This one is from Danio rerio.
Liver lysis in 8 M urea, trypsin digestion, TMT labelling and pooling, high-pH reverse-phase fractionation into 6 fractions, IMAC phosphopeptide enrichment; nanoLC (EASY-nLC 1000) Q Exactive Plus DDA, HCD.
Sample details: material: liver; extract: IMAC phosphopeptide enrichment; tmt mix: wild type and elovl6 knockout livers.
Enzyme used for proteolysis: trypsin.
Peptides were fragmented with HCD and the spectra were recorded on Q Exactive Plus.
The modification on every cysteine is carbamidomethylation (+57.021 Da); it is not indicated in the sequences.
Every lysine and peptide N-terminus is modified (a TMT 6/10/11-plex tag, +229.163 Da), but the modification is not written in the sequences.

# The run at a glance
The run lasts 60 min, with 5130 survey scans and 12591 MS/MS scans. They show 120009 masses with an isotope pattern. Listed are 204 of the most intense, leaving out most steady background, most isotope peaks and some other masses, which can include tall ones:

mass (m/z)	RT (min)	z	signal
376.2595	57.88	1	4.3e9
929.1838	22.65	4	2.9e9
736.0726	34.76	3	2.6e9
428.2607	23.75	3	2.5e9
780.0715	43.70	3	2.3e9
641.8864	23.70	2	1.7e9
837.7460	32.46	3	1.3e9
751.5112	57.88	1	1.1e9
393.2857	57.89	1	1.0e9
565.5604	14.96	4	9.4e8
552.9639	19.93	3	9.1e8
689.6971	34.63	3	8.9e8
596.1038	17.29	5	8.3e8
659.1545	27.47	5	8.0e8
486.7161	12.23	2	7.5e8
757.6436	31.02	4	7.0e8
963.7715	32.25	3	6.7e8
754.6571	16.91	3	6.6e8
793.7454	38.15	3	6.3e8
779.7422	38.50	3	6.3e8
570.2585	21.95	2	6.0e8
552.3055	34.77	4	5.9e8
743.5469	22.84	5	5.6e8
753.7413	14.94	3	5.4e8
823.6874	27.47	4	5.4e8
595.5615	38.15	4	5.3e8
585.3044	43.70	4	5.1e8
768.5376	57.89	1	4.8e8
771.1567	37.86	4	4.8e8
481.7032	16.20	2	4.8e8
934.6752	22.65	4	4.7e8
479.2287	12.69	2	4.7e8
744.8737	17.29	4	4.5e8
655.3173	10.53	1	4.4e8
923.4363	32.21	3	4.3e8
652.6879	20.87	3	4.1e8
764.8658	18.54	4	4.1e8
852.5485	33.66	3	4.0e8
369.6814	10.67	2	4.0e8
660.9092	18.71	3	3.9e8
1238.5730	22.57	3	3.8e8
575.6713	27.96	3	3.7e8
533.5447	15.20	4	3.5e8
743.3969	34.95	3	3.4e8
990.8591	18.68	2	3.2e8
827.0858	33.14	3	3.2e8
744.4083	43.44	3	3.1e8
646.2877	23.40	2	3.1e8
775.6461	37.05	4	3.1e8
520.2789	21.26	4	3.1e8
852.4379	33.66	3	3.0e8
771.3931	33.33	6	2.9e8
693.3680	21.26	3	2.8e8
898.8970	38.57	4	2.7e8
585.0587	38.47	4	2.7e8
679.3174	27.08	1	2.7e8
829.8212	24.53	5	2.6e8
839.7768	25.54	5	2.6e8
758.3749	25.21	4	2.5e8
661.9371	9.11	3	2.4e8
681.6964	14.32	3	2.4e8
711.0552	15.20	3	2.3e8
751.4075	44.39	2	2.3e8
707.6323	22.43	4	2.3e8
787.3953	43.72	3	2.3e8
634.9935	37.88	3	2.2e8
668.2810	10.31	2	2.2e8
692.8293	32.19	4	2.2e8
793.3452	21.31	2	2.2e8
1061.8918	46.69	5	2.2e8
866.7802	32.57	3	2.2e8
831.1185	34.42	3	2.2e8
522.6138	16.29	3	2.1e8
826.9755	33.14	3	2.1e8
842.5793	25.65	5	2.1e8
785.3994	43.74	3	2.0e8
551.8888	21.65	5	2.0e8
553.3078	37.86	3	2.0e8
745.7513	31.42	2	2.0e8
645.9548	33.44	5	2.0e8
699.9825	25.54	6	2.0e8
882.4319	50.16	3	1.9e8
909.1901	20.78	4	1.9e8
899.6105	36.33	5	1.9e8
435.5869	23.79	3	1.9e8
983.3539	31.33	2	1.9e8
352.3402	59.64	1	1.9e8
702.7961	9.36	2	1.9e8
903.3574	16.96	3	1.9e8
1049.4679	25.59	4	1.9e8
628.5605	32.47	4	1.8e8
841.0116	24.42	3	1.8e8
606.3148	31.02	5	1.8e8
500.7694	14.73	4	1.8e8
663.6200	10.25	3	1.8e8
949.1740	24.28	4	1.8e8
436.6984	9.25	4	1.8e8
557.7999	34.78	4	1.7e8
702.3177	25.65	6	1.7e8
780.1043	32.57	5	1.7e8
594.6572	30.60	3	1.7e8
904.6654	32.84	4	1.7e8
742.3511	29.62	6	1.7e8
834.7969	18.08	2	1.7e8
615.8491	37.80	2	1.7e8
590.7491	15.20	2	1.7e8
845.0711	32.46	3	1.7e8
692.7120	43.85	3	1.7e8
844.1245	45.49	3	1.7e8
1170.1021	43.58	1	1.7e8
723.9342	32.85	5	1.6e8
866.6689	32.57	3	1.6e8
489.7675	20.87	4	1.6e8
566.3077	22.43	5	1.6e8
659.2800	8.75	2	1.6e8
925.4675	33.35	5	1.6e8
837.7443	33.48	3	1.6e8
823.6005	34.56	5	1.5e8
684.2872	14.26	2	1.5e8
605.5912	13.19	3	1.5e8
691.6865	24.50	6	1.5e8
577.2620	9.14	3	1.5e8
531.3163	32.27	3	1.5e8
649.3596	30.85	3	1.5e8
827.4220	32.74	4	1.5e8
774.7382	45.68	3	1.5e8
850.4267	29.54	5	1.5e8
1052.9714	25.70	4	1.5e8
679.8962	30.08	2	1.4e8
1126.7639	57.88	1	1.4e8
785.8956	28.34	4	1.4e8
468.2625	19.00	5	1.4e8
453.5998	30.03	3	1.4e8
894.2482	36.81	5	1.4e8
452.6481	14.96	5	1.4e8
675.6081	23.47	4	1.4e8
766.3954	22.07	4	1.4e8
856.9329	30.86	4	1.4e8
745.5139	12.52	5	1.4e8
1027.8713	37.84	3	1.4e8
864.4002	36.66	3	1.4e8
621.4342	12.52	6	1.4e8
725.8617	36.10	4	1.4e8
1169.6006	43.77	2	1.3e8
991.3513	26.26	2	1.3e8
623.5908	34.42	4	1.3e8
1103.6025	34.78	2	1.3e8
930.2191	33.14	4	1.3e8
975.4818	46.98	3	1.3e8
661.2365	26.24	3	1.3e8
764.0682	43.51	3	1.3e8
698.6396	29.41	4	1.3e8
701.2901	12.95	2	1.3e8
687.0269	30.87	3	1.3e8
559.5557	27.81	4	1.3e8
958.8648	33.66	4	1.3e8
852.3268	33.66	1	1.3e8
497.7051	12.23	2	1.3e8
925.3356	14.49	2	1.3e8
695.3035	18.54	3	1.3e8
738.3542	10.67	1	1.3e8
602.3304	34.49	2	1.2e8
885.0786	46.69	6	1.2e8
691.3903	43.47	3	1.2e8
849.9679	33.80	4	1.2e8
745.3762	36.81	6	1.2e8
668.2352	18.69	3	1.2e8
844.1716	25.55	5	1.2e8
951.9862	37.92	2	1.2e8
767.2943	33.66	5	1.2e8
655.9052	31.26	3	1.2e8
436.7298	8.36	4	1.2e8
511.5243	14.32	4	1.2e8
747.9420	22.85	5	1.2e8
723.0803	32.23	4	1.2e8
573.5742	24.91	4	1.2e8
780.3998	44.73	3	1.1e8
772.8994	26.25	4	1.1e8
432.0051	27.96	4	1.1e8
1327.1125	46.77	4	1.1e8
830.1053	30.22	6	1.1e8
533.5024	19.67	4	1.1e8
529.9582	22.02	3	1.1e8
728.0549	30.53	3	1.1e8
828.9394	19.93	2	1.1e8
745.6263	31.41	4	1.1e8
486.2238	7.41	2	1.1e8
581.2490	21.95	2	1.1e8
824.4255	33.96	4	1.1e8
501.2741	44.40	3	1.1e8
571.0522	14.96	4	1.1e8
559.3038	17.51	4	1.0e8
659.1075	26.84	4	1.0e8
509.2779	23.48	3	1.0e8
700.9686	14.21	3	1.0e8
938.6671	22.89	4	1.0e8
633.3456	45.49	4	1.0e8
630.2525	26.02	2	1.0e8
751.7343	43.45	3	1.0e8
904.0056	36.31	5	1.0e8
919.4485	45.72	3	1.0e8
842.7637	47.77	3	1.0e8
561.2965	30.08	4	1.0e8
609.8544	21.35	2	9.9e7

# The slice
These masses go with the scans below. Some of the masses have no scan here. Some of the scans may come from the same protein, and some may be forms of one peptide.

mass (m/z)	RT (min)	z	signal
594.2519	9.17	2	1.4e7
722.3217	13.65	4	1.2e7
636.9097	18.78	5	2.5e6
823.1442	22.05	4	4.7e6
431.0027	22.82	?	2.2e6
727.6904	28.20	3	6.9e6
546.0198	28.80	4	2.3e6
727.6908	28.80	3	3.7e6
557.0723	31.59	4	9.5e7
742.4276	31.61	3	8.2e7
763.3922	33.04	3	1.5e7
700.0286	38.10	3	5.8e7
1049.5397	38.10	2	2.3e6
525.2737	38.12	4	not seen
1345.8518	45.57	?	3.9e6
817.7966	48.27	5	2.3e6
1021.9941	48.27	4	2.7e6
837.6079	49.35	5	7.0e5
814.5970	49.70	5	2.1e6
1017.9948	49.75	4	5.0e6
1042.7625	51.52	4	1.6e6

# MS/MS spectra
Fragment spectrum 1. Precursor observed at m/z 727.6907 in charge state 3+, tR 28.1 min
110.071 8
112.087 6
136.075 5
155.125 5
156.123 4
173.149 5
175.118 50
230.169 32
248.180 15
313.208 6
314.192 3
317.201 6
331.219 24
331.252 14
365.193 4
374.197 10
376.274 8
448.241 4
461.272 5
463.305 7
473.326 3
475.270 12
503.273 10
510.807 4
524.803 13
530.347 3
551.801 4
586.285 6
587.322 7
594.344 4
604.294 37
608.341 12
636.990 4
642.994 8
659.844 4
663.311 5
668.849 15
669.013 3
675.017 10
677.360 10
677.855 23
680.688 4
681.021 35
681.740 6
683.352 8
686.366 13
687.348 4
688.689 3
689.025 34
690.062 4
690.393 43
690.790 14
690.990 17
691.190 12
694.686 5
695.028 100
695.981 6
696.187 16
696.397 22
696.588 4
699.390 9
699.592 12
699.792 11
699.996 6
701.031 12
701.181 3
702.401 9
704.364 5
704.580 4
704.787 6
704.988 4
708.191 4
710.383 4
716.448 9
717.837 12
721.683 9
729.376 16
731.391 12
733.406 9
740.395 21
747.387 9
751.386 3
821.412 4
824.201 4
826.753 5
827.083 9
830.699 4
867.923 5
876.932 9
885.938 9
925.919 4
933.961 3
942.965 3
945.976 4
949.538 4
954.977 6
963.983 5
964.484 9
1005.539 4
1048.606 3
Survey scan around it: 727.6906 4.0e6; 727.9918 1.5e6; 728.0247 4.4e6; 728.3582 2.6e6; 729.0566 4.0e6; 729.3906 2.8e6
Interpretation: SMSS[Phospho]PKYDFPGDRR (highly likely); or SMS[Phospho]SPKYDFPGDRR (less likely)
Matched peaks, taking the likeliest candidate: 112.087: immonium R-NH3, 136.075: immonium Y, 175.118: y1, 230.169: whole tag, 313.208: y2-H2O, 314.192: y2-NH3, 317.201: b1, 331.219: y2, 365.193: y6-H2O(2+), 374.197: y6(2+), 448.241: b2, 604.294: b4-H3PO4, 668.849: b8-H3PO4(2+), 683.352: y9-NH3(2+), 695.028: precursor-H3PO4(3+), 717.837: b8(2+), 721.683: precursor-H2O(3+), 729.376: y6-H2O, 731.391: y10-H2O(2+), 733.406: internal-PKYD, 740.395: y10(2+), 747.387: y6, 876.932: b12-H3PO4(2+), 925.919: b12(2+), 954.977: b13-H3PO4(2+)

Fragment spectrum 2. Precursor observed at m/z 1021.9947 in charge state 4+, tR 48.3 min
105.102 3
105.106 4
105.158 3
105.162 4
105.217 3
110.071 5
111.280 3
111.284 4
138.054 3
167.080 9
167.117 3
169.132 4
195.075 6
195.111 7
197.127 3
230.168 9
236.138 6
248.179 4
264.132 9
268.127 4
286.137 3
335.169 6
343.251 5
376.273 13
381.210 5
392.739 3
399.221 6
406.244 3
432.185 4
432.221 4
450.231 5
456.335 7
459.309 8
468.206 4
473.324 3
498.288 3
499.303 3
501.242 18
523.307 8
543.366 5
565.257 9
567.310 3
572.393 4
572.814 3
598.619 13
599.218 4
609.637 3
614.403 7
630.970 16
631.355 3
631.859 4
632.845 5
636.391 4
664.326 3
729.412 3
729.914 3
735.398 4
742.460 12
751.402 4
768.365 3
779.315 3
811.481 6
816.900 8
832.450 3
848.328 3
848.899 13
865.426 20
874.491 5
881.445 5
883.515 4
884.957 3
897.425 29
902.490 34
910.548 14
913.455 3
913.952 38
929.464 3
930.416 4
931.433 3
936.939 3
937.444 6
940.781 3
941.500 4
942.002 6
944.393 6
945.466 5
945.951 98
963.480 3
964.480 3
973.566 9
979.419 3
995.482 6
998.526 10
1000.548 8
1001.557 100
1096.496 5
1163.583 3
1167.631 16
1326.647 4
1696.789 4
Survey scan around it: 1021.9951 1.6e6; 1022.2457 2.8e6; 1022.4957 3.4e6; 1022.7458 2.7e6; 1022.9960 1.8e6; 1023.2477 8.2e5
Interpretation: LLSAQCVPS[Phospho]PPAS[Phospho]PTSLVPPPSADYTDSSHIM[Oxidation]K (more likely than not); or LLSAQCVPS[Phospho]PPASPTS[Phospho]LVPPPSADYTDSSHIM[Oxidation]K (less likely); or LLSAQCVPS[Phospho]PPASPT[Phospho]SLVPPPSADYTDSSHIM[Oxidation]K (less likely)
Matched peaks, taking the likeliest candidate: 110.071: immonium H, 167.117: internal-PP-CO, 169.132: internal-VP-CO, 195.111: internal-PP, 197.127: internal-VP, 230.168: whole tag, 268.127: internal-PTS-H2O, 286.137: internal-PTS, 343.251: b1, 376.273: y1, 399.221: internal-PTSL, 450.231: internal-PPPSA, 456.335: b2, 459.309: y2-CH4SO, 468.206: internal-PPSAD, 498.288: internal-PTSLV, 523.307: y2, 543.366: b3, 565.257: internal-PPPSAD, 572.393: y3-CH4SO, 598.619: y14(3+), 614.403: b4, 630.970: y15(3+), 636.391: y3, 742.460: b5, 816.900: y13-CH4SO(2+), 848.899: y13(2+), 865.426: y14-CH4SO(2+), 874.491: a6, 883.515: y6-CH4SO, 897.425: y14(2+), 902.490: b6, 913.952: y15-CH4SO(2+), 936.939: y15-H2O(2+), 937.444: y15-NH3(2+), 940.781: y24(3+), 945.951: y15(2+), 963.480: y16-CH4SO(2+), 973.566: a7, 995.482: y16(2+), 1001.557: b7, 1163.583: y8, 1167.631: b9-H3PO4, 1326.647: y9, 1696.789: y13

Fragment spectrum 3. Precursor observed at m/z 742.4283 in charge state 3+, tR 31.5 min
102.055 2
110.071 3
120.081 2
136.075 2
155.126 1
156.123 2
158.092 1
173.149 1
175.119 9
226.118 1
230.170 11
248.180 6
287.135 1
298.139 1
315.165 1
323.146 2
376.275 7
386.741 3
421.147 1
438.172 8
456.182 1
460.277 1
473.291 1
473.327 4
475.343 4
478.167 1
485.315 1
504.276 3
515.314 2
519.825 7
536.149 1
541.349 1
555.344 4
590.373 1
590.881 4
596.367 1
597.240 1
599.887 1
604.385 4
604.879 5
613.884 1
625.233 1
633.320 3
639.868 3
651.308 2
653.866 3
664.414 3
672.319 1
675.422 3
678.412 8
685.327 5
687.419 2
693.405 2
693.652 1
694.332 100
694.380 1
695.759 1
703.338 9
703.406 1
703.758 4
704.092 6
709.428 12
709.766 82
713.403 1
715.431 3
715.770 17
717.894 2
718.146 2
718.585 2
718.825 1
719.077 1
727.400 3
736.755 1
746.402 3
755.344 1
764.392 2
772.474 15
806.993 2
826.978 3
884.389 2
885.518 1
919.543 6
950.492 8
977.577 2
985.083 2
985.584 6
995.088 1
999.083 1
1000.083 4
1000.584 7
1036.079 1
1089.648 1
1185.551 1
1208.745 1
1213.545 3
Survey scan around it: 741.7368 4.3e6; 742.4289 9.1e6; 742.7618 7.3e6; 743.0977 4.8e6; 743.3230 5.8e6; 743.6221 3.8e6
Interpretation: ERPKS[Phospho]AVFPAEVK (almost certain)
Matched peaks: 102.055: immonium E, 120.081: immonium F, 230.170: whole tag, 298.139: internal-PAE, 376.275: y1, 386.741: y5(2+), 460.277: y6(2+), 475.343: y2, 485.315: b4(2+), 515.314: b2, 519.825: b5-H3PO4(2+), 555.344: b6-H3PO4(2+), 604.385: y3, 604.879: b7-H3PO4(2+), 653.866: b7(2+), 675.422: y4, 678.412: b8-H3PO4(2+), 709.766: precursor-H3PO4(3+), 727.400: b8(2+), 736.755: precursor-NH3(3+), 772.474: y5, 806.993: y11-H3PO4(2+), 826.978: b11-H3PO4(2+), 919.543: y6, 1089.648: y8, 1208.745: b7-H3PO4

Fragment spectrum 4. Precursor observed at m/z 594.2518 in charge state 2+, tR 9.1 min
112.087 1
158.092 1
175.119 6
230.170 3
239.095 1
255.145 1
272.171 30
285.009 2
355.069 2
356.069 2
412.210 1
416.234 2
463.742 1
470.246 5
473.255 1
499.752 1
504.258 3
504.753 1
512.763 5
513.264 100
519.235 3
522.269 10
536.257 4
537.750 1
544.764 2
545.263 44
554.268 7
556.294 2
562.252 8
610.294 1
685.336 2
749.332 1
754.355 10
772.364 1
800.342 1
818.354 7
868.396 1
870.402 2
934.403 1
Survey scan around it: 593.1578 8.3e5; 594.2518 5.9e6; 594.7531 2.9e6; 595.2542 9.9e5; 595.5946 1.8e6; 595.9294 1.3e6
Interpretation: GEGM[Oxidation]ES[Phospho]PR (almost certain)
Matched peaks: 112.087: immonium R-NH3, 158.092: y1-NH3, 175.119: y1, 230.170: whole tag, 255.145: y2-NH3, 272.171: y2, 416.234: b2, 473.255: b3, 545.263: precursor-H3PO4(2+), 556.294: b4-CH4SO, 562.252: precursor-CH4SO(2+), 685.336: b5-CH4SO, 749.332: b5, 818.354: b6-H3PO4

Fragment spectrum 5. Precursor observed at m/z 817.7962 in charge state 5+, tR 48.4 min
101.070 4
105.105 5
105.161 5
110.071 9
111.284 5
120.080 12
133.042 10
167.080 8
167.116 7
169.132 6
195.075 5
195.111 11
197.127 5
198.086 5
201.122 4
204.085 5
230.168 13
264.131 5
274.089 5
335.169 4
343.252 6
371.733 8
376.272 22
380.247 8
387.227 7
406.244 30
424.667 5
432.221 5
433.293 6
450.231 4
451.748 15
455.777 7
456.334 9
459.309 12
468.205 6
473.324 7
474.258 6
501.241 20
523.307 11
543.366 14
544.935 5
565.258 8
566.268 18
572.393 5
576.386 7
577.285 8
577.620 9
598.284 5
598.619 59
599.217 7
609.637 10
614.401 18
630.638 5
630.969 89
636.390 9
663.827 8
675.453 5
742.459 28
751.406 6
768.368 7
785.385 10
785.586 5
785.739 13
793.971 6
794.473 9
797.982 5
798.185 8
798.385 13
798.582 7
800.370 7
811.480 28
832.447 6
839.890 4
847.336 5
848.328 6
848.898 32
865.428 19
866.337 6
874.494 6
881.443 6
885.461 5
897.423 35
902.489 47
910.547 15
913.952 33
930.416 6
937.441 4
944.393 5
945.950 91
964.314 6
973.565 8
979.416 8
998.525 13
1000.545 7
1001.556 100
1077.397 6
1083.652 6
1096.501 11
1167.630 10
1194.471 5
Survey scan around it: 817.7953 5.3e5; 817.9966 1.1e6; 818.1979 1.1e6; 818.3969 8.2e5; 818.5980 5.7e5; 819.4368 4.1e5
Interpretation: LLSAQCVPS[Phospho]PPAS[Phospho]PTSLVPPPSADYTDSSHIM[Oxidation]K (more likely than not); or LLSAQCVPS[Phospho]PPASPTS[Phospho]LVPPPSADYTDSSHIM[Oxidation]K (less likely); or LLSAQCVPSPPAS[Phospho]PTS[Phospho]LVPPPSADYTDSSHIM[Oxidation]K (less likely); or LLSAQCVPS[Phospho]PPASPT[Phospho]SLVPPPSADYTDSSHIM[Oxidation]K (less likely)
Matched peaks, taking the likeliest candidate: 101.070: immonium Q, 110.071: immonium H, 133.042: immonium C(cam), 167.116: internal-PP-CO, 169.132: internal-VP-CO, 195.111: internal-PP, 197.127: internal-VP, 201.122: internal-LS, 230.168: whole tag, 343.252: b1, 376.272: y1, 387.227: y4(2+), 450.231: internal-PPPSA, 456.334: b2, 459.309: y2-CH4SO, 468.205: internal-PPSAD, 474.258: y6(2+), 523.307: y2, 543.366: b3, 565.258: internal-PPPSAD, 566.268: y13(3+), 572.393: y3-CH4SO, 598.619: y14(3+), 614.401: b4, 630.969: y15(3+), 636.390: y3, 663.827: y9(2+), 742.459: b5, 798.185: precursor-H3PO4(5+), 798.385: precursor-H3PO4(5+) 13C, 798.582: precursor-H3PO4(5+) 13C2, 800.370: y12(2+), 839.890: y13-H2O(2+), 848.898: y13(2+), 865.428: y14-CH4SO(2+), 874.494: a6, 885.461: b6-NH3, 897.423: y14(2+), 902.489: b6, 913.952: y15-CH4SO(2+), 937.441: y15-NH3(2+), 945.950: y15(2+), 973.565: a7, 1001.556: b7, 1167.630: b9-H3PO4

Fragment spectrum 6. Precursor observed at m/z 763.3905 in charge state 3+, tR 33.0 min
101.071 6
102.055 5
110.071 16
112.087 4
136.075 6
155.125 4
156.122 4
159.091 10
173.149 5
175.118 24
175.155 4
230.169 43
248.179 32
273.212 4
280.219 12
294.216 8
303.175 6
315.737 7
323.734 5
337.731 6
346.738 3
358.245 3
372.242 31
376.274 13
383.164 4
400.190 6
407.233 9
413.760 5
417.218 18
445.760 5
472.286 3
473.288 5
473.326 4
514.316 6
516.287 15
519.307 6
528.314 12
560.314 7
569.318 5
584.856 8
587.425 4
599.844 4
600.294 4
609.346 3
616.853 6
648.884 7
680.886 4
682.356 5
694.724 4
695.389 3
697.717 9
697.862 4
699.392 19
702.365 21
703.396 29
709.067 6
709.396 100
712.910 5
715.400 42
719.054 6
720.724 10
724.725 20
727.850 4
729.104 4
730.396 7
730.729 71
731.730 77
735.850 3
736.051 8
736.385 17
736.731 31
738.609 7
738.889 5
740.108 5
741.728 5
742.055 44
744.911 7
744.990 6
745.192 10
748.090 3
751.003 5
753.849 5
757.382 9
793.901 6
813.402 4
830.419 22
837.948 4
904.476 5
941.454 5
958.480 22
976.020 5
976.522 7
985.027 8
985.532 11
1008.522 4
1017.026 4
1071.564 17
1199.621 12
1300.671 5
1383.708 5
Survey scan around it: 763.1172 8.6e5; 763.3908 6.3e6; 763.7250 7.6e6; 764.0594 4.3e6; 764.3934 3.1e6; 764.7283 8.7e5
Interpretation: KSS[Phospho]M[Oxidation]TQLQQWVNQR (highly likely); or KS[Phospho]SM[Oxidation]TQLQQWVNQR (less likely)
Matched peaks, taking the likeliest candidate: 101.071: immonium Q, 112.087: immonium R-NH3, 159.091: immonium W, 175.118: y1, 230.169: whole tag, 294.216: b1(2+), 303.175: y2, 337.731: b2(2+), 372.242: b3-H3PO4(2+), 400.190: y3-NH3, 417.218: y3, 445.760: b4-H3PO4(2+), 516.287: y4, 560.314: b6-H3PO4(2+), 587.425: b1, 600.294: b6-H2O(2+), 616.853: b7-H3PO4(2+), 680.886: b8-H3PO4(2+), 702.365: y5, 730.729: precursor-H3PO4(3+), 742.055: precursor-CH4SO(3+), 744.911: b9-H3PO4(2+), 757.382: precursor-H2O(3+), 793.901: b9(2+), 813.402: y6-NH3, 830.419: y6, 837.948: b10-H3PO4(2+), 941.454: y7-NH3, 958.480: y7, 1071.564: y8, 1199.621: y9, 1300.671: y10, 1383.708: y11-CH4SO

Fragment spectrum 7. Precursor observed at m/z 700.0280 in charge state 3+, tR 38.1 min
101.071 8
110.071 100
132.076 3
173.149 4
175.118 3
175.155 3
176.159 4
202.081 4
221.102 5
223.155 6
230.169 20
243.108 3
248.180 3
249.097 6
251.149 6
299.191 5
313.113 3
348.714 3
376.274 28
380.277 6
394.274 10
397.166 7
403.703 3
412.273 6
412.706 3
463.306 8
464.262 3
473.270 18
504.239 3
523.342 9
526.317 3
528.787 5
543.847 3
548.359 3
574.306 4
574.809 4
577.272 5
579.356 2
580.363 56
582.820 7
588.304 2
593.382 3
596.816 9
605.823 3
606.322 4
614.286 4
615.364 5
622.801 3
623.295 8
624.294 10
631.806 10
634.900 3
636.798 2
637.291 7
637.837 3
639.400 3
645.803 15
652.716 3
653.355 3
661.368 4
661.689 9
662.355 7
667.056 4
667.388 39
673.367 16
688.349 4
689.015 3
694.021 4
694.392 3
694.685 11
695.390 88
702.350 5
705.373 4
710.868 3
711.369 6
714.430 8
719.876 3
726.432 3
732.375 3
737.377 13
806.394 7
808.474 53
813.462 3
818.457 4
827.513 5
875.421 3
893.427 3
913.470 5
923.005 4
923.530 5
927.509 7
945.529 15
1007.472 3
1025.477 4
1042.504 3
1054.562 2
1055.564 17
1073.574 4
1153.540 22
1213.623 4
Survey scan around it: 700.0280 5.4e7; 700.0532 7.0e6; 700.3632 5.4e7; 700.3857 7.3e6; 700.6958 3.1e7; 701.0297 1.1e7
Interpretation: S[Phospho]LNLSSNQHIDGFK (almost certain)
Matched peaks: 101.071: immonium Q, 110.071: immonium H, 202.081: internal-SN, 223.155: internal-HI-CO, 230.169: whole tag, 243.108: internal-NQ, 251.149: internal-HI, 376.274: y1, 397.166: b1, 412.273: b2-H3PO4, 464.262: y6-H2O(2+), 473.270: y6(2+), 523.342: y2, 526.317: b3-H3PO4, 528.787: y7-NH3(2+), 580.363: y3, 596.816: b9-H3PO4(2+), 624.294: b3, 636.798: b9-H2O(2+), 637.291: b9-NH3(2+), 637.837: y9(2+), 639.400: b4-H3PO4, 645.803: b9(2+), 653.355: b10-H3PO4(2+), 694.021: precursor-H2O(3+), 695.390: y4, 702.350: b10(2+), 710.868: b11-H3PO4(2+), 726.432: b5-H3PO4, 737.377: b4, 806.394: b5-H2O, 808.474: y5, 813.462: b6-H3PO4, 893.427: b6-H2O, 927.509: b7-H3PO4, 945.529: y6, 1007.472: b7-H2O, 1025.477: b7, 1055.564: b8-H3PO4, 1153.540: b8

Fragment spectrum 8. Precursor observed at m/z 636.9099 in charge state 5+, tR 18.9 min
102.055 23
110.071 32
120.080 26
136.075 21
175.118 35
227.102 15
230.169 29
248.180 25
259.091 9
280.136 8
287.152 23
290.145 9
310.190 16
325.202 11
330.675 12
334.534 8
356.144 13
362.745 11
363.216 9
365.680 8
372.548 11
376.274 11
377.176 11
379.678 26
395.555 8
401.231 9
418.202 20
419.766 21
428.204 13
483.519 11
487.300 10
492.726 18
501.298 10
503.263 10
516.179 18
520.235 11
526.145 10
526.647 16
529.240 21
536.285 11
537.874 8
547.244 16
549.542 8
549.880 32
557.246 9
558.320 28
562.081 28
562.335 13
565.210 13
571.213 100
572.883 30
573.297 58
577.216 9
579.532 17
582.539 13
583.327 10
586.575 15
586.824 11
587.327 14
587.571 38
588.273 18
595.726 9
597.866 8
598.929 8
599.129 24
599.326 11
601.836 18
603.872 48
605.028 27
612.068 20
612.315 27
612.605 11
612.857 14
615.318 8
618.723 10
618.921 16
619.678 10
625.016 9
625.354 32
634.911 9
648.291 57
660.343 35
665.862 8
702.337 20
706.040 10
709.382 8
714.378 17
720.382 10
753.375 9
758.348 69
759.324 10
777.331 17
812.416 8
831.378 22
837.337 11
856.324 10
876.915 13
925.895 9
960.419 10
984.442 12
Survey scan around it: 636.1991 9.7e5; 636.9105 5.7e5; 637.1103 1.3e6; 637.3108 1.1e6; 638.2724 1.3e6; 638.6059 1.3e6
Interpretation: KHNYNSQGEKTS[Phospho]DFETEQDR (more likely than not); or KHNYNSQGEKT[Phospho]SDFETEQDR (less likely)
Matched peaks, taking the likeliest candidate: 102.055: immonium E, 110.071: immonium H, 120.080: immonium F, 136.075: immonium Y, 175.118: y1, 230.169: whole tag, 290.145: y2, 334.534: b4(3+), 362.745: b2(2+), 372.548: b5(3+), 418.202: y3, 419.766: b3(2+), 501.298: b4(2+), 547.244: y4, 558.320: b5(2+), 601.836: b6(2+), 625.354: b10(3+), 648.291: y5, 665.862: b7(2+), 759.324: y6-H2O, 777.331: y6, 876.915: y13-H3PO4(2+), 925.895: y13(2+)

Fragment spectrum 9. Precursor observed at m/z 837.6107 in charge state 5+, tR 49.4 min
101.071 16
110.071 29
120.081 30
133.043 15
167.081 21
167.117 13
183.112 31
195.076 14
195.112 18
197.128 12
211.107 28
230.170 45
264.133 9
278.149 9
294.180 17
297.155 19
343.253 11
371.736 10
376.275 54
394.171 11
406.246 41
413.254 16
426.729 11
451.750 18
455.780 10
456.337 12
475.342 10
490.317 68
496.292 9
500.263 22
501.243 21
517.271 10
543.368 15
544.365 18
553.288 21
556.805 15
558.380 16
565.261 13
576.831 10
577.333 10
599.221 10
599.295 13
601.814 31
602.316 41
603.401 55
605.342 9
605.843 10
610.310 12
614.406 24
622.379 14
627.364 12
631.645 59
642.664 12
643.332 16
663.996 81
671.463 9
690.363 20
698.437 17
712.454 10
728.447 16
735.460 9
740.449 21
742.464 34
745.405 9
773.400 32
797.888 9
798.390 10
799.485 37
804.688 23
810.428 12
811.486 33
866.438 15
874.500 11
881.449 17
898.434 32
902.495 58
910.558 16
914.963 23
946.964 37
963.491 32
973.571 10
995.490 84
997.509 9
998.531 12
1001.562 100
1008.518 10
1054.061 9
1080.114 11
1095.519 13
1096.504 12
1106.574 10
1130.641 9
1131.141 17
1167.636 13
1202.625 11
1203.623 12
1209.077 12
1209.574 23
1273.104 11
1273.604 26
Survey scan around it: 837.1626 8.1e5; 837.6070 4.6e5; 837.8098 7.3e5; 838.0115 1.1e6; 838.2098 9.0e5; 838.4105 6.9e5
Interpretation: LLSAQCVPS[Phospho]PPAS[Phospho]PTSLVPPPSADYTDSSHIM[Oxidation]KV (more likely than not); or LLSAQCVPS[Phospho]PPASPTS[Phospho]LVPPPSADYTDSSHIM[Oxidation]KV (less likely); or LLSAQCVPS[Phospho]PPASPT[Phospho]SLVPPPSADYTDSSHIM[Oxidation]KV (less likely)
Matched peaks, taking the likeliest candidate: 101.071: immonium Q, 110.071: immonium H, 133.043: immonium C(cam), 230.170: whole tag, 294.180: internal-VPP, 343.253: b1, 456.337: b2, 475.342: y2, 543.368: b3, 558.380: y3-CH4SO, 565.261: internal-PPPSAD, 599.295: y14(3+), 614.406: b4, 622.379: y3, 631.645: y15(3+), 663.996: y16(3+), 671.463: y4-CH4SO, 735.460: y4, 742.464: b5, 797.888: y12-NH3(2+), 798.390: y12-NH3(2+) 13C, 866.438: y14-CH4SO(2+), 874.500: a6, 898.434: y14(2+), 902.495: b6, 914.963: y15-CH4SO(2+), 946.964: y15(2+), 963.491: y16-CH4SO(2+), 973.571: a7, 995.490: y16(2+), 1001.562: b7, 1167.636: b9-H3PO4

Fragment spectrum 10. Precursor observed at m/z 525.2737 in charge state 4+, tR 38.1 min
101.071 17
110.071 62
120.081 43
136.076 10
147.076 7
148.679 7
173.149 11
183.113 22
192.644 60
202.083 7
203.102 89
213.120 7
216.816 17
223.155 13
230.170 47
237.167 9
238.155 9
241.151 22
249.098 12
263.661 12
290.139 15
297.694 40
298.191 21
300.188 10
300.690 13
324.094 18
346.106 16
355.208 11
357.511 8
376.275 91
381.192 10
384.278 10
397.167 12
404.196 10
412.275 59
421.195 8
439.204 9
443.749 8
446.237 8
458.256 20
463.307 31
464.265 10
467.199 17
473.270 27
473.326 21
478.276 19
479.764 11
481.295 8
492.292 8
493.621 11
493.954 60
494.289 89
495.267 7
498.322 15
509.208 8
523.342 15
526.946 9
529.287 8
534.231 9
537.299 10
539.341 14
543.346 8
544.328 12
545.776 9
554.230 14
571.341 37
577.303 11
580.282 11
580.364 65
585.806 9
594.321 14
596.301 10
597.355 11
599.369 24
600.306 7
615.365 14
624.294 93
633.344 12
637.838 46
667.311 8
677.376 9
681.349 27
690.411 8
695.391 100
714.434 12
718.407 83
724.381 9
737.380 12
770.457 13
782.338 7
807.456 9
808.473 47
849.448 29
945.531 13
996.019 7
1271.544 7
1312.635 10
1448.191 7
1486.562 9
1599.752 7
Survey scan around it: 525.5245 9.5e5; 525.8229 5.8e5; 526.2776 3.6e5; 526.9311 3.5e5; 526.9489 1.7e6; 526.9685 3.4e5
Same neutral mass as scan 7, at another charge and at about the same time. Recurring here: scan 7's y1, y2, y3, y4, y5, y6, y6(2+) and y9(2+).
Interpretation: S[Phospho]LNLSSNQHIDGFK (almost certain)
Matched peaks: 101.071: immonium Q, 110.071: immonium H, 120.081: immonium F, 230.170: whole tag, 376.275: y1, 397.167: b1, 412.275: b2-H3PO4, 464.265: y6-H2O(2+), 467.199: internal-SNQH, 473.270: y6(2+), 523.342: y2, 537.299: y7(2+), 580.364: y3, 585.806: y8-NH3(2+), 594.321: y8(2+), 596.301: a3, 624.294: b3, 637.838: y9(2+), 677.376: y4-H2O, 681.349: y10(2+), 695.391: y4, 737.380: b4, 808.473: y5, 945.531: y6

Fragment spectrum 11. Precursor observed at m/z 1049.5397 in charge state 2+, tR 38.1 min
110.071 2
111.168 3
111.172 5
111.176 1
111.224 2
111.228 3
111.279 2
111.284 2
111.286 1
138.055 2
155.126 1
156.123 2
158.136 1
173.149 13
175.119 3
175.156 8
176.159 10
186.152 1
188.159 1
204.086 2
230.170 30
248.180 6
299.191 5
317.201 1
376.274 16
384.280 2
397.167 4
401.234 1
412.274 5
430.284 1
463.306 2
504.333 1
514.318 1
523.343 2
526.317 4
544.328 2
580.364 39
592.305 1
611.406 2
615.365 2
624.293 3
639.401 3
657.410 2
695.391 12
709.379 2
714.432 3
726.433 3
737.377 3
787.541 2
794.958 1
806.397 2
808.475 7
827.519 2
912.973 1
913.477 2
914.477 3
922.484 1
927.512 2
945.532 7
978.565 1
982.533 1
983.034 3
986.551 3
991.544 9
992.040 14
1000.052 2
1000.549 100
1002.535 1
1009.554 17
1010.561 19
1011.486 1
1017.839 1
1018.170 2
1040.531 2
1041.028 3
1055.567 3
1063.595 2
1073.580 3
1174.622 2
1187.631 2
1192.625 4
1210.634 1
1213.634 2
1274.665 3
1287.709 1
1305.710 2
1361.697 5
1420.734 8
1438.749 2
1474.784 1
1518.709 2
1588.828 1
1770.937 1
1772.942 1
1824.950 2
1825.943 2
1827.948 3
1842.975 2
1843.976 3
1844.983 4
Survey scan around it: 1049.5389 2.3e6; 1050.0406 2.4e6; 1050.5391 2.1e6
Same neutral mass as scan 10, in a different charge state and at about the same time. Shared peaks include that scan's b3, b4, y1, y2, y3, y4, y5 and y6.
Interpretation: S[Phospho]LNLSSNQHIDGFK (almost certain)
Matched peaks: 110.071: immonium H, 230.170: whole tag, 376.274: y1, 397.167: b1, 412.274: b2-H3PO4, 523.343: y2, 526.317: b3-H3PO4, 580.364: y3, 624.293: b3, 639.401: b4-H3PO4, 695.391: y4, 709.379: a4, 726.433: b5-H3PO4, 737.377: b4, 806.397: b5-H2O, 808.475: y5, 927.512: b7-H3PO4, 945.532: y6, 1000.549: precursor-H3PO4(2+), 1040.531: precursor-H2O(2+), 1041.028: precursor-NH3(2+), 1055.567: b8-H3PO4, 1187.631: y8, 1192.625: b9-H3PO4, 1274.665: y9, 1305.710: b10-H3PO4, 1361.697: y10, 1420.734: b11-H3PO4, 1474.784: y11, 1518.709: b11, 1588.828: y12

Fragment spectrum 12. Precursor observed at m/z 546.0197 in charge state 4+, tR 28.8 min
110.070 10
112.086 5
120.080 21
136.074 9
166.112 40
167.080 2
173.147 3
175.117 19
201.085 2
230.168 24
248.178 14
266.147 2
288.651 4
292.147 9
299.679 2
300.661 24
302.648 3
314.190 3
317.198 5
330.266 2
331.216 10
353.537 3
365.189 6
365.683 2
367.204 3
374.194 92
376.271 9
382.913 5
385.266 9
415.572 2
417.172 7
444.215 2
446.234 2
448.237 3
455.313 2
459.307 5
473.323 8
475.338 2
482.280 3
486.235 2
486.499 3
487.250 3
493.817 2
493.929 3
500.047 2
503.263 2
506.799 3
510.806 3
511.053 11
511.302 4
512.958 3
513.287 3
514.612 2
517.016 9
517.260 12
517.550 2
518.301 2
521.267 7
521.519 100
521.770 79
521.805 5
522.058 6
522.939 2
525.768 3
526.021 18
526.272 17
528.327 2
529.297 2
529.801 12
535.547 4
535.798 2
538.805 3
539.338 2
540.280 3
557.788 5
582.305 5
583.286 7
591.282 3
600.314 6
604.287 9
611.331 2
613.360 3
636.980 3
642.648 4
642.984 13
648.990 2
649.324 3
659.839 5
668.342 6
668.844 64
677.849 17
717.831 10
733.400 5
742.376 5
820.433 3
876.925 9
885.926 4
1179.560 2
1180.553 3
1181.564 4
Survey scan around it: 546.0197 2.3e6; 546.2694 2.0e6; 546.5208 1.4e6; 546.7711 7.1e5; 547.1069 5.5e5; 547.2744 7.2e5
The same neutral mass as scan 1, in a different charge state. A modification may sit on another residue here, which would move the fragments between the two sites. The peaks in common include scan 1's b1, b2, b8(2+), y1, y2 and y6(2+).
Interpretation: SMS[Phospho]SPKYDFPGDRR (more likely than not); or SMSS[Phospho]PKYDFPGDRR (less likely)
Matched peaks, taking the likeliest candidate: 112.086: immonium R-NH3, 120.080: immonium F, 136.074: immonium Y, 166.112: y2(2+), 175.117: y1, 230.168: whole tag, 292.147: y5-NH3(2+), 300.661: y5(2+), 314.190: y2-NH3, 317.198: b1, 331.216: y2, 365.189: y6-H2O(2+), 365.683: y6-NH3(2+), 374.194: y6(2+), 417.172: internal-DFPG, 448.237: b2, 455.313: internal-PK, 486.235: y4-NH3, 493.929: y10(3+), 503.263: y4, 517.260: b3-H3PO4, 521.519: precursor-H3PO4(4+), 521.770: precursor-H3PO4(4+) 13C, 522.939: y11(3+), 529.801: b6-H3PO4(2+), 582.305: y5-H2O, 583.286: y5-NH3, 600.314: y5, 604.287: b4-H3PO4, 611.331: b7-H3PO4(2+), 668.844: b8-H3PO4(2+), 717.831: b8(2+), 733.400: internal-PKYD, 742.376: b9-H3PO4(2+), 876.925: b12-H3PO4(2+)

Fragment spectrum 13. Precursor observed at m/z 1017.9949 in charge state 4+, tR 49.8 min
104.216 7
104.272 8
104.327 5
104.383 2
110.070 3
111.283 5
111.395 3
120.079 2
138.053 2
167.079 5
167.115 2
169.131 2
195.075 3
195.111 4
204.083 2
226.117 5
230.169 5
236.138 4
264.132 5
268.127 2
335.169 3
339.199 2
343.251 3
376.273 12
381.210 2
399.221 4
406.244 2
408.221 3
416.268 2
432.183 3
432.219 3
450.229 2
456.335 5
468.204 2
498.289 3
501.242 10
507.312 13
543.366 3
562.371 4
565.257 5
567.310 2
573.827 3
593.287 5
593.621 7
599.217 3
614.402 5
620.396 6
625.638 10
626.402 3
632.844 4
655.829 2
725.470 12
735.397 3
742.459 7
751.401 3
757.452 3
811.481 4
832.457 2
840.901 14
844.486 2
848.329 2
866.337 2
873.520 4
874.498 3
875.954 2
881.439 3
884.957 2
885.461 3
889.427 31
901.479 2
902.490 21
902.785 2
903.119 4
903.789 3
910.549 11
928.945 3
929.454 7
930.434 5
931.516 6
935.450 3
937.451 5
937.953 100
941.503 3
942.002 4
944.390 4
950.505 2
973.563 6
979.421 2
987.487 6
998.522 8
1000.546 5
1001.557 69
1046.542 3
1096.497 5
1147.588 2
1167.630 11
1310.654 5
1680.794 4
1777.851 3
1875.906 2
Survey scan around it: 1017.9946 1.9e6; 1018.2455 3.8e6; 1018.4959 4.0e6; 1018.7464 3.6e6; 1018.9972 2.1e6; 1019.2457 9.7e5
Interpretation: LLSAQCVPS[Phospho]PPAS[Phospho]PTSLVPPPSADYTDSSHIMK (more likely than not); or LLSAQCVPS[Phospho]PPASPTS[Phospho]LVPPPSADYTDSSHIMK (less likely); or LLSAQCVPS[Phospho]PPASPT[Phospho]SLVPPPSADYTDSSHIMK (less likely)
Matched peaks, taking the likeliest candidate: 110.070: immonium H, 167.115: internal-PP-CO, 195.111: internal-PP, 230.169: whole tag, 343.251: b1, 376.273: y1, 399.221: internal-PTSL, 450.229: internal-PPPSA, 456.335: b2, 468.204: internal-PPSAD, 498.289: internal-PTSLV, 507.312: y2, 543.366: b3, 565.257: internal-PPPSAD, 593.287: y14(3+), 593.621: y14(3+) 13C, 614.402: b4, 620.396: y3, 625.638: y15(3+), 655.829: y9(2+), 742.459: b5, 757.452: y4, 840.901: y13(2+), 844.486: y5, 874.498: a6, 885.461: b6-NH3, 889.427: y14(2+), 902.490: b6, 928.945: y15-H2O(2+), 929.454: y15-H2O(2+) 13C, 931.516: y6, 935.450: y24(3+), 937.953: y15(2+), 973.563: a7, 987.487: y16(2+), 1001.557: b7, 1046.542: y7, 1147.588: y8, 1167.630: b9-H3PO4, 1310.654: y9, 1680.794: y13, 1777.851: y14

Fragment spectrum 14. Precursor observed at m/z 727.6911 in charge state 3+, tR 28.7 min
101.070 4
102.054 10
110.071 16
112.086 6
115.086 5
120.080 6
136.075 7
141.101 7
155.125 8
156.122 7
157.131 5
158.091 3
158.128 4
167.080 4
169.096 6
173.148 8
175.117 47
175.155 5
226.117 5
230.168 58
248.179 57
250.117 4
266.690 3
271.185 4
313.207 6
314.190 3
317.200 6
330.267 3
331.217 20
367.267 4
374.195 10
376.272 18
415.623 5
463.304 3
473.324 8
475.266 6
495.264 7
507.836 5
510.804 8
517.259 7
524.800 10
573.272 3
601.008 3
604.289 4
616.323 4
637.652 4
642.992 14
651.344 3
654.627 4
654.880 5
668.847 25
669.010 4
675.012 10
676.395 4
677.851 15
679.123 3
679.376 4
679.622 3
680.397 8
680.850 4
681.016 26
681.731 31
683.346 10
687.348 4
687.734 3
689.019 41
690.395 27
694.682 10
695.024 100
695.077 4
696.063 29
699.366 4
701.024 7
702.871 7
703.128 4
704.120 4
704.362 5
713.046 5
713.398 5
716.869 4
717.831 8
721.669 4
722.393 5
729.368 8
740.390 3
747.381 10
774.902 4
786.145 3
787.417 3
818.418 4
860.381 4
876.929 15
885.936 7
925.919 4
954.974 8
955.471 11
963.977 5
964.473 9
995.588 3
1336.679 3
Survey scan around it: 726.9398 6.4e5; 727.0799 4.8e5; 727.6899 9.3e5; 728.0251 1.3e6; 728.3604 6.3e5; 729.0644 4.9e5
The same precursor as scan 1. The peaks in common include that scan's b1, b8(2+), b12(2+), y1, y2, y6, y6(2+) and y10(2+).
Interpretation: SMSS[Phospho]PKYDFPGDRR (highly likely); or SMS[Phospho]SPKYDFPGDRR (less likely)
Matched peaks, taking the likeliest candidate: 112.086: immonium R-NH3, 120.080: immonium F, 136.075: immonium Y, 158.091: y1-NH3, 175.117: y1, 230.168: whole tag, 313.207: y2-H2O, 314.190: y2-NH3, 317.200: b1, 331.217: y2, 374.195: y6(2+), 517.259: b3-H2O, 604.289: b4-H3PO4, 668.847: b8-H3PO4(2+), 683.346: y9-NH3(2+), 695.024: precursor-H3PO4(3+), 717.831: b8(2+), 721.669: precursor-H2O(3+), 729.368: y6-H2O, 740.390: y10(2+), 747.381: y6, 774.902: y11-H3PO4(2+), 818.418: y12-H3PO4(2+), 876.929: b12-H3PO4(2+), 925.919: b12(2+), 954.974: b13-H3PO4(2+), 955.471: b13-H3PO4(2+) 13C, 1336.679: b8-H3PO4

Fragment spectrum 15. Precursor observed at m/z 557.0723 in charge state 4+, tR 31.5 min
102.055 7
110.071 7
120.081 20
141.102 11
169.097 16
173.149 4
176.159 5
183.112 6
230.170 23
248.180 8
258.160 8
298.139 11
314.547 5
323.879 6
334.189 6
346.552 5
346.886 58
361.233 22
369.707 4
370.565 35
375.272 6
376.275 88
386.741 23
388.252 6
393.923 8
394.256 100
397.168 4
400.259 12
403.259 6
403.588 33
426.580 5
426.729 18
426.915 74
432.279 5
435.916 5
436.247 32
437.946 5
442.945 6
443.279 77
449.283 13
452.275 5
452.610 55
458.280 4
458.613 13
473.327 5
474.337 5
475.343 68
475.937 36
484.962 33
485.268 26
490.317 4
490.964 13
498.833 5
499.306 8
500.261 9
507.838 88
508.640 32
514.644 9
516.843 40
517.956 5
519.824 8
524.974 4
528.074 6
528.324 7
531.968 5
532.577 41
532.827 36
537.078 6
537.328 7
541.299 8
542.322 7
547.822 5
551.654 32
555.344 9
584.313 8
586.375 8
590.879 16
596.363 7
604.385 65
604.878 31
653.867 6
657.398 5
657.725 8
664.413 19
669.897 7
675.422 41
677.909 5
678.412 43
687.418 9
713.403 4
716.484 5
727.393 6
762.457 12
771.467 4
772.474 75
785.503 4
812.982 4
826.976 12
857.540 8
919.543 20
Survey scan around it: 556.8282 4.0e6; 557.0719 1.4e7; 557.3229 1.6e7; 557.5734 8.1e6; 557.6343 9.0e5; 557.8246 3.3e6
The same neutral mass as scan 3, in a different charge state and at about the same time. Recurring here: scan 3's b8(2+), y1, y2, y3, y4, y5, y5(2+) and y6.
Interpretation: ERPKS[Phospho]AVFPAEVK (almost certain)
Matched peaks: 102.055: immonium E, 120.081: immonium F, 230.170: whole tag, 258.160: b2(2+), 298.139: internal-PAE, 323.879: b4(3+), 376.275: y1, 386.741: y5(2+), 436.247: b7(3+), 475.343: y2, 485.268: b8(3+), 519.824: b5-H3PO4(2+), 532.577: precursor-H3PO4(4+), 532.827: precursor-H3PO4(4+) 13C, 541.299: b10(3+), 555.344: b6-H3PO4(2+), 584.313: b11(3+), 586.375: y3-H2O, 604.385: y3, 604.878: b7-H3PO4(2+), 653.867: b7(2+), 675.422: y4, 678.412: b8-H3PO4(2+), 727.393: b8(2+), 762.457: b10-H3PO4(2+), 772.474: y5, 826.976: b11-H3PO4(2+), 919.543: y6

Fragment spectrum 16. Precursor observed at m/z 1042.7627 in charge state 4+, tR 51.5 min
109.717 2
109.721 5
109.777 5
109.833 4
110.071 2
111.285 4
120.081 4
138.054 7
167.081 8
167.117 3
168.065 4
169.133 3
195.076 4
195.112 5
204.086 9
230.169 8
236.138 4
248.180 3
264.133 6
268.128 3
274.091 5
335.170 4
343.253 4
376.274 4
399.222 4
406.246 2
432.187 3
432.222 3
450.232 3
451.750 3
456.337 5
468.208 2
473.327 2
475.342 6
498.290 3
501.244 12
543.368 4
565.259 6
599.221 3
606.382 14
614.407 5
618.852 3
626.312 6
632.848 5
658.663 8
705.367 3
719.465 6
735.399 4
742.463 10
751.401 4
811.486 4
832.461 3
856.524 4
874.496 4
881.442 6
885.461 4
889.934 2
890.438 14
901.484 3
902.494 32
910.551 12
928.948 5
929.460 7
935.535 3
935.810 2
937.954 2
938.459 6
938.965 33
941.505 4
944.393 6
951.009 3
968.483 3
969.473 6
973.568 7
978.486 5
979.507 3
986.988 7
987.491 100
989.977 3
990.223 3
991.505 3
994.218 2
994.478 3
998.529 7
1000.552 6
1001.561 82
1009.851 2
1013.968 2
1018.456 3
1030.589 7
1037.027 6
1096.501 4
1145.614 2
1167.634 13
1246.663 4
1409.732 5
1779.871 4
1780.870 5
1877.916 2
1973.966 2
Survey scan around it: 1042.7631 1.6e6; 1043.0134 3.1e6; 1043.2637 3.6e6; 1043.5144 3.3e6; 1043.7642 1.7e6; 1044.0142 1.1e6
Interpretation: LLSAQCVPS[Phospho]PPAS[Phospho]PTSLVPPPSADYTDSSHIMKV (more likely than not); or LLSAQCVPS[Phospho]PPASPTS[Phospho]LVPPPSADYTDSSHIMKV (less likely); or LLSAQCVPS[Phospho]PPASPT[Phospho]SLVPPPSADYTDSSHIMKV (less likely)
Matched peaks, taking the likeliest candidate: 110.071: immonium H, 167.117: internal-PP-CO, 195.112: internal-PP, 230.169: whole tag, 343.253: b1, 399.222: internal-PTSL, 450.232: internal-PPPSA, 456.337: b2, 468.208: internal-PPSAD, 475.342: y2, 498.290: internal-PTSLV, 543.368: b3, 565.259: internal-PPPSAD, 606.382: y3, 614.407: b4, 626.312: y15(3+), 658.663: y16(3+), 705.367: y10(2+), 719.465: y4, 742.463: b5, 856.524: y5, 874.496: a6, 881.442: y14-H2O(2+), 885.461: b6-NH3, 890.438: y14(2+), 902.494: b6, 938.965: y15(2+), 973.568: a7, 978.486: y16-H2O(2+), 987.491: y16(2+), 1001.561: b7, 1030.589: y7, 1037.027: y17(2+), 1145.614: y8, 1167.634: b9-H3PO4, 1246.663: y9, 1409.732: y10, 1779.871: y14, 1780.870: y14 13C, 1973.966: y16

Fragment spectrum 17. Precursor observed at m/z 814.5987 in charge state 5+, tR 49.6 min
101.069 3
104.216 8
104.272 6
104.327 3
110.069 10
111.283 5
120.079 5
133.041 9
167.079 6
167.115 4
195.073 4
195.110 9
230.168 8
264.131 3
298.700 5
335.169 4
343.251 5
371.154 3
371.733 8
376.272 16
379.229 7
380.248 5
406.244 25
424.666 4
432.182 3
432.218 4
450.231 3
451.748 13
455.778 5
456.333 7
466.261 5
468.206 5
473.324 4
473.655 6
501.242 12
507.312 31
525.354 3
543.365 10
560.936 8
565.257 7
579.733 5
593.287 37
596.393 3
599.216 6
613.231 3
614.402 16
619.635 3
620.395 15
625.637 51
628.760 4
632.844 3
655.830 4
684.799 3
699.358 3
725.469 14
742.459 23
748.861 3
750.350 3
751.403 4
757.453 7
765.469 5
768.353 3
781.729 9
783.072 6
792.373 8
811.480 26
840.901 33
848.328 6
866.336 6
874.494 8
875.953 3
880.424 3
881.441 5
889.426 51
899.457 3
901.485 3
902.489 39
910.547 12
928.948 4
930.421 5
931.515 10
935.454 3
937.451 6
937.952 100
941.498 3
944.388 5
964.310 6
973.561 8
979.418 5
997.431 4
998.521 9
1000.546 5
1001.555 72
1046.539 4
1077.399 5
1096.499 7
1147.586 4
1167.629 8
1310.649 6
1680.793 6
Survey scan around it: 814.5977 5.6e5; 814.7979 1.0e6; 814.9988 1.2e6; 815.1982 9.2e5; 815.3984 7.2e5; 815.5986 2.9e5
Interpretation: LLSAQCVPS[Phospho]PPAS[Phospho]PTSLVPPPSADYTDSSHIMK (more likely than not); or LLSAQCVPS[Phospho]PPASPTS[Phospho]LVPPPSADYTDSSHIMK (less likely); or LLSAQCVPS[Phospho]PPASPT[Phospho]SLVPPPSADYTDSSHIMK (less likely)
Matched peaks, taking the likeliest candidate: 101.069: immonium Q, 110.069: immonium H, 133.041: immonium C(cam), 167.115: internal-PP-CO, 195.110: internal-PP, 230.168: whole tag, 343.251: b1, 371.154: internal-PSAD, 376.272: y1, 379.229: y4(2+), 450.231: internal-PPPSA, 456.333: b2, 466.261: y6(2+), 468.206: internal-PPSAD, 507.312: y2, 525.354: b3-H2O, 543.365: b3, 560.936: y13(3+), 565.257: internal-PPPSAD, 593.287: y14(3+), 596.393: b4-H2O, 614.402: b4, 620.395: y3, 625.637: y15(3+), 655.830: y9(2+), 742.459: b5, 748.861: y11(2+), 757.453: y4, 792.373: y12(2+), 840.901: y13(2+), 874.494: a6, 880.424: y14-H2O(2+), 889.426: y14(2+), 902.489: b6, 928.948: y15-H2O(2+), 931.515: y6, 937.952: y15(2+), 973.561: a7, 1001.555: b7, 1046.539: y7, 1147.586: y8, 1167.629: b9-H3PO4, 1310.649: y9, 1680.793: y13

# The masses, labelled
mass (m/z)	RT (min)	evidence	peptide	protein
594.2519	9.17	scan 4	GEGM[Oxidation]ES[Phospho]PR	plekha6
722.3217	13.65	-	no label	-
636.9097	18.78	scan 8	KHNYNSQGEKTS[Phospho]DFETEQDR (site uncertain)	plekha6
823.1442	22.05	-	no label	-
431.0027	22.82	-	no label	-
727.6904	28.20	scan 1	SMSS[Phospho]PKYDFPGDRR (site uncertain)	plekha6
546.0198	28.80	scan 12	SMS[Phospho]SPKYDFPGDRR (site uncertain)	plekha6
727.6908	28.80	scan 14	SMSS[Phospho]PKYDFPGDRR (site uncertain)	plekha6
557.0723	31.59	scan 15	ERPKS[Phospho]AVFPAEVK	plekha6
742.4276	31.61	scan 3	ERPKS[Phospho]AVFPAEVK	plekha6
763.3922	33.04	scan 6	KSS[Phospho]M[Oxidation]TQLQQWVNQR (site uncertain)	plekha6
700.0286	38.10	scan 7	S[Phospho]LNLSSNQHIDGFK	plekha6
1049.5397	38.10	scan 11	S[Phospho]LNLSSNQHIDGFK	plekha6
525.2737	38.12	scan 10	S[Phospho]LNLSSNQHIDGFK	plekha6
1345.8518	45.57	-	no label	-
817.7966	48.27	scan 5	LLSAQCVPS[Phospho]PPAS[Phospho]PTSLVPPPSADYTDSSHIM[Oxidation]K (site uncertain)	plekha6
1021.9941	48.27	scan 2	LLSAQCVPS[Phospho]PPAS[Phospho]PTSLVPPPSADYTDSSHIM[Oxidation]K (site uncertain)	plekha6
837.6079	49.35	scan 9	LLSAQCVPS[Phospho]PPAS[Phospho]PTSLVPPPSADYTDSSHIM[Oxidation]KV (site uncertain)	plekha6
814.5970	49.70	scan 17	LLSAQCVPS[Phospho]PPAS[Phospho]PTSLVPPPSADYTDSSHIMK (site uncertain)	plekha6
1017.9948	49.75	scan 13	LLSAQCVPS[Phospho]PPAS[Phospho]PTSLVPPPSADYTDSSHIMK (site uncertain)	plekha6
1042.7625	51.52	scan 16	LLSAQCVPS[Phospho]PPAS[Phospho]PTSLVPPPSADYTDSSHIMKV (site uncertain)	plekha6

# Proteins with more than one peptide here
- Scans 1, 2, 3, 4, 5, 6, 7, 8, 9, 10, 11, 12, 13, 14, 15, 16 and 17: 8 peptides of Pleckstrin homology domain-containing family A member 6 isoform X1 (plekha6, A0AC58GSS8). These scans cover residues 371-384, 556-569, 885-904, 946-958, 984-997, 1025-1032 and 1144-1177 of its 1177 residues.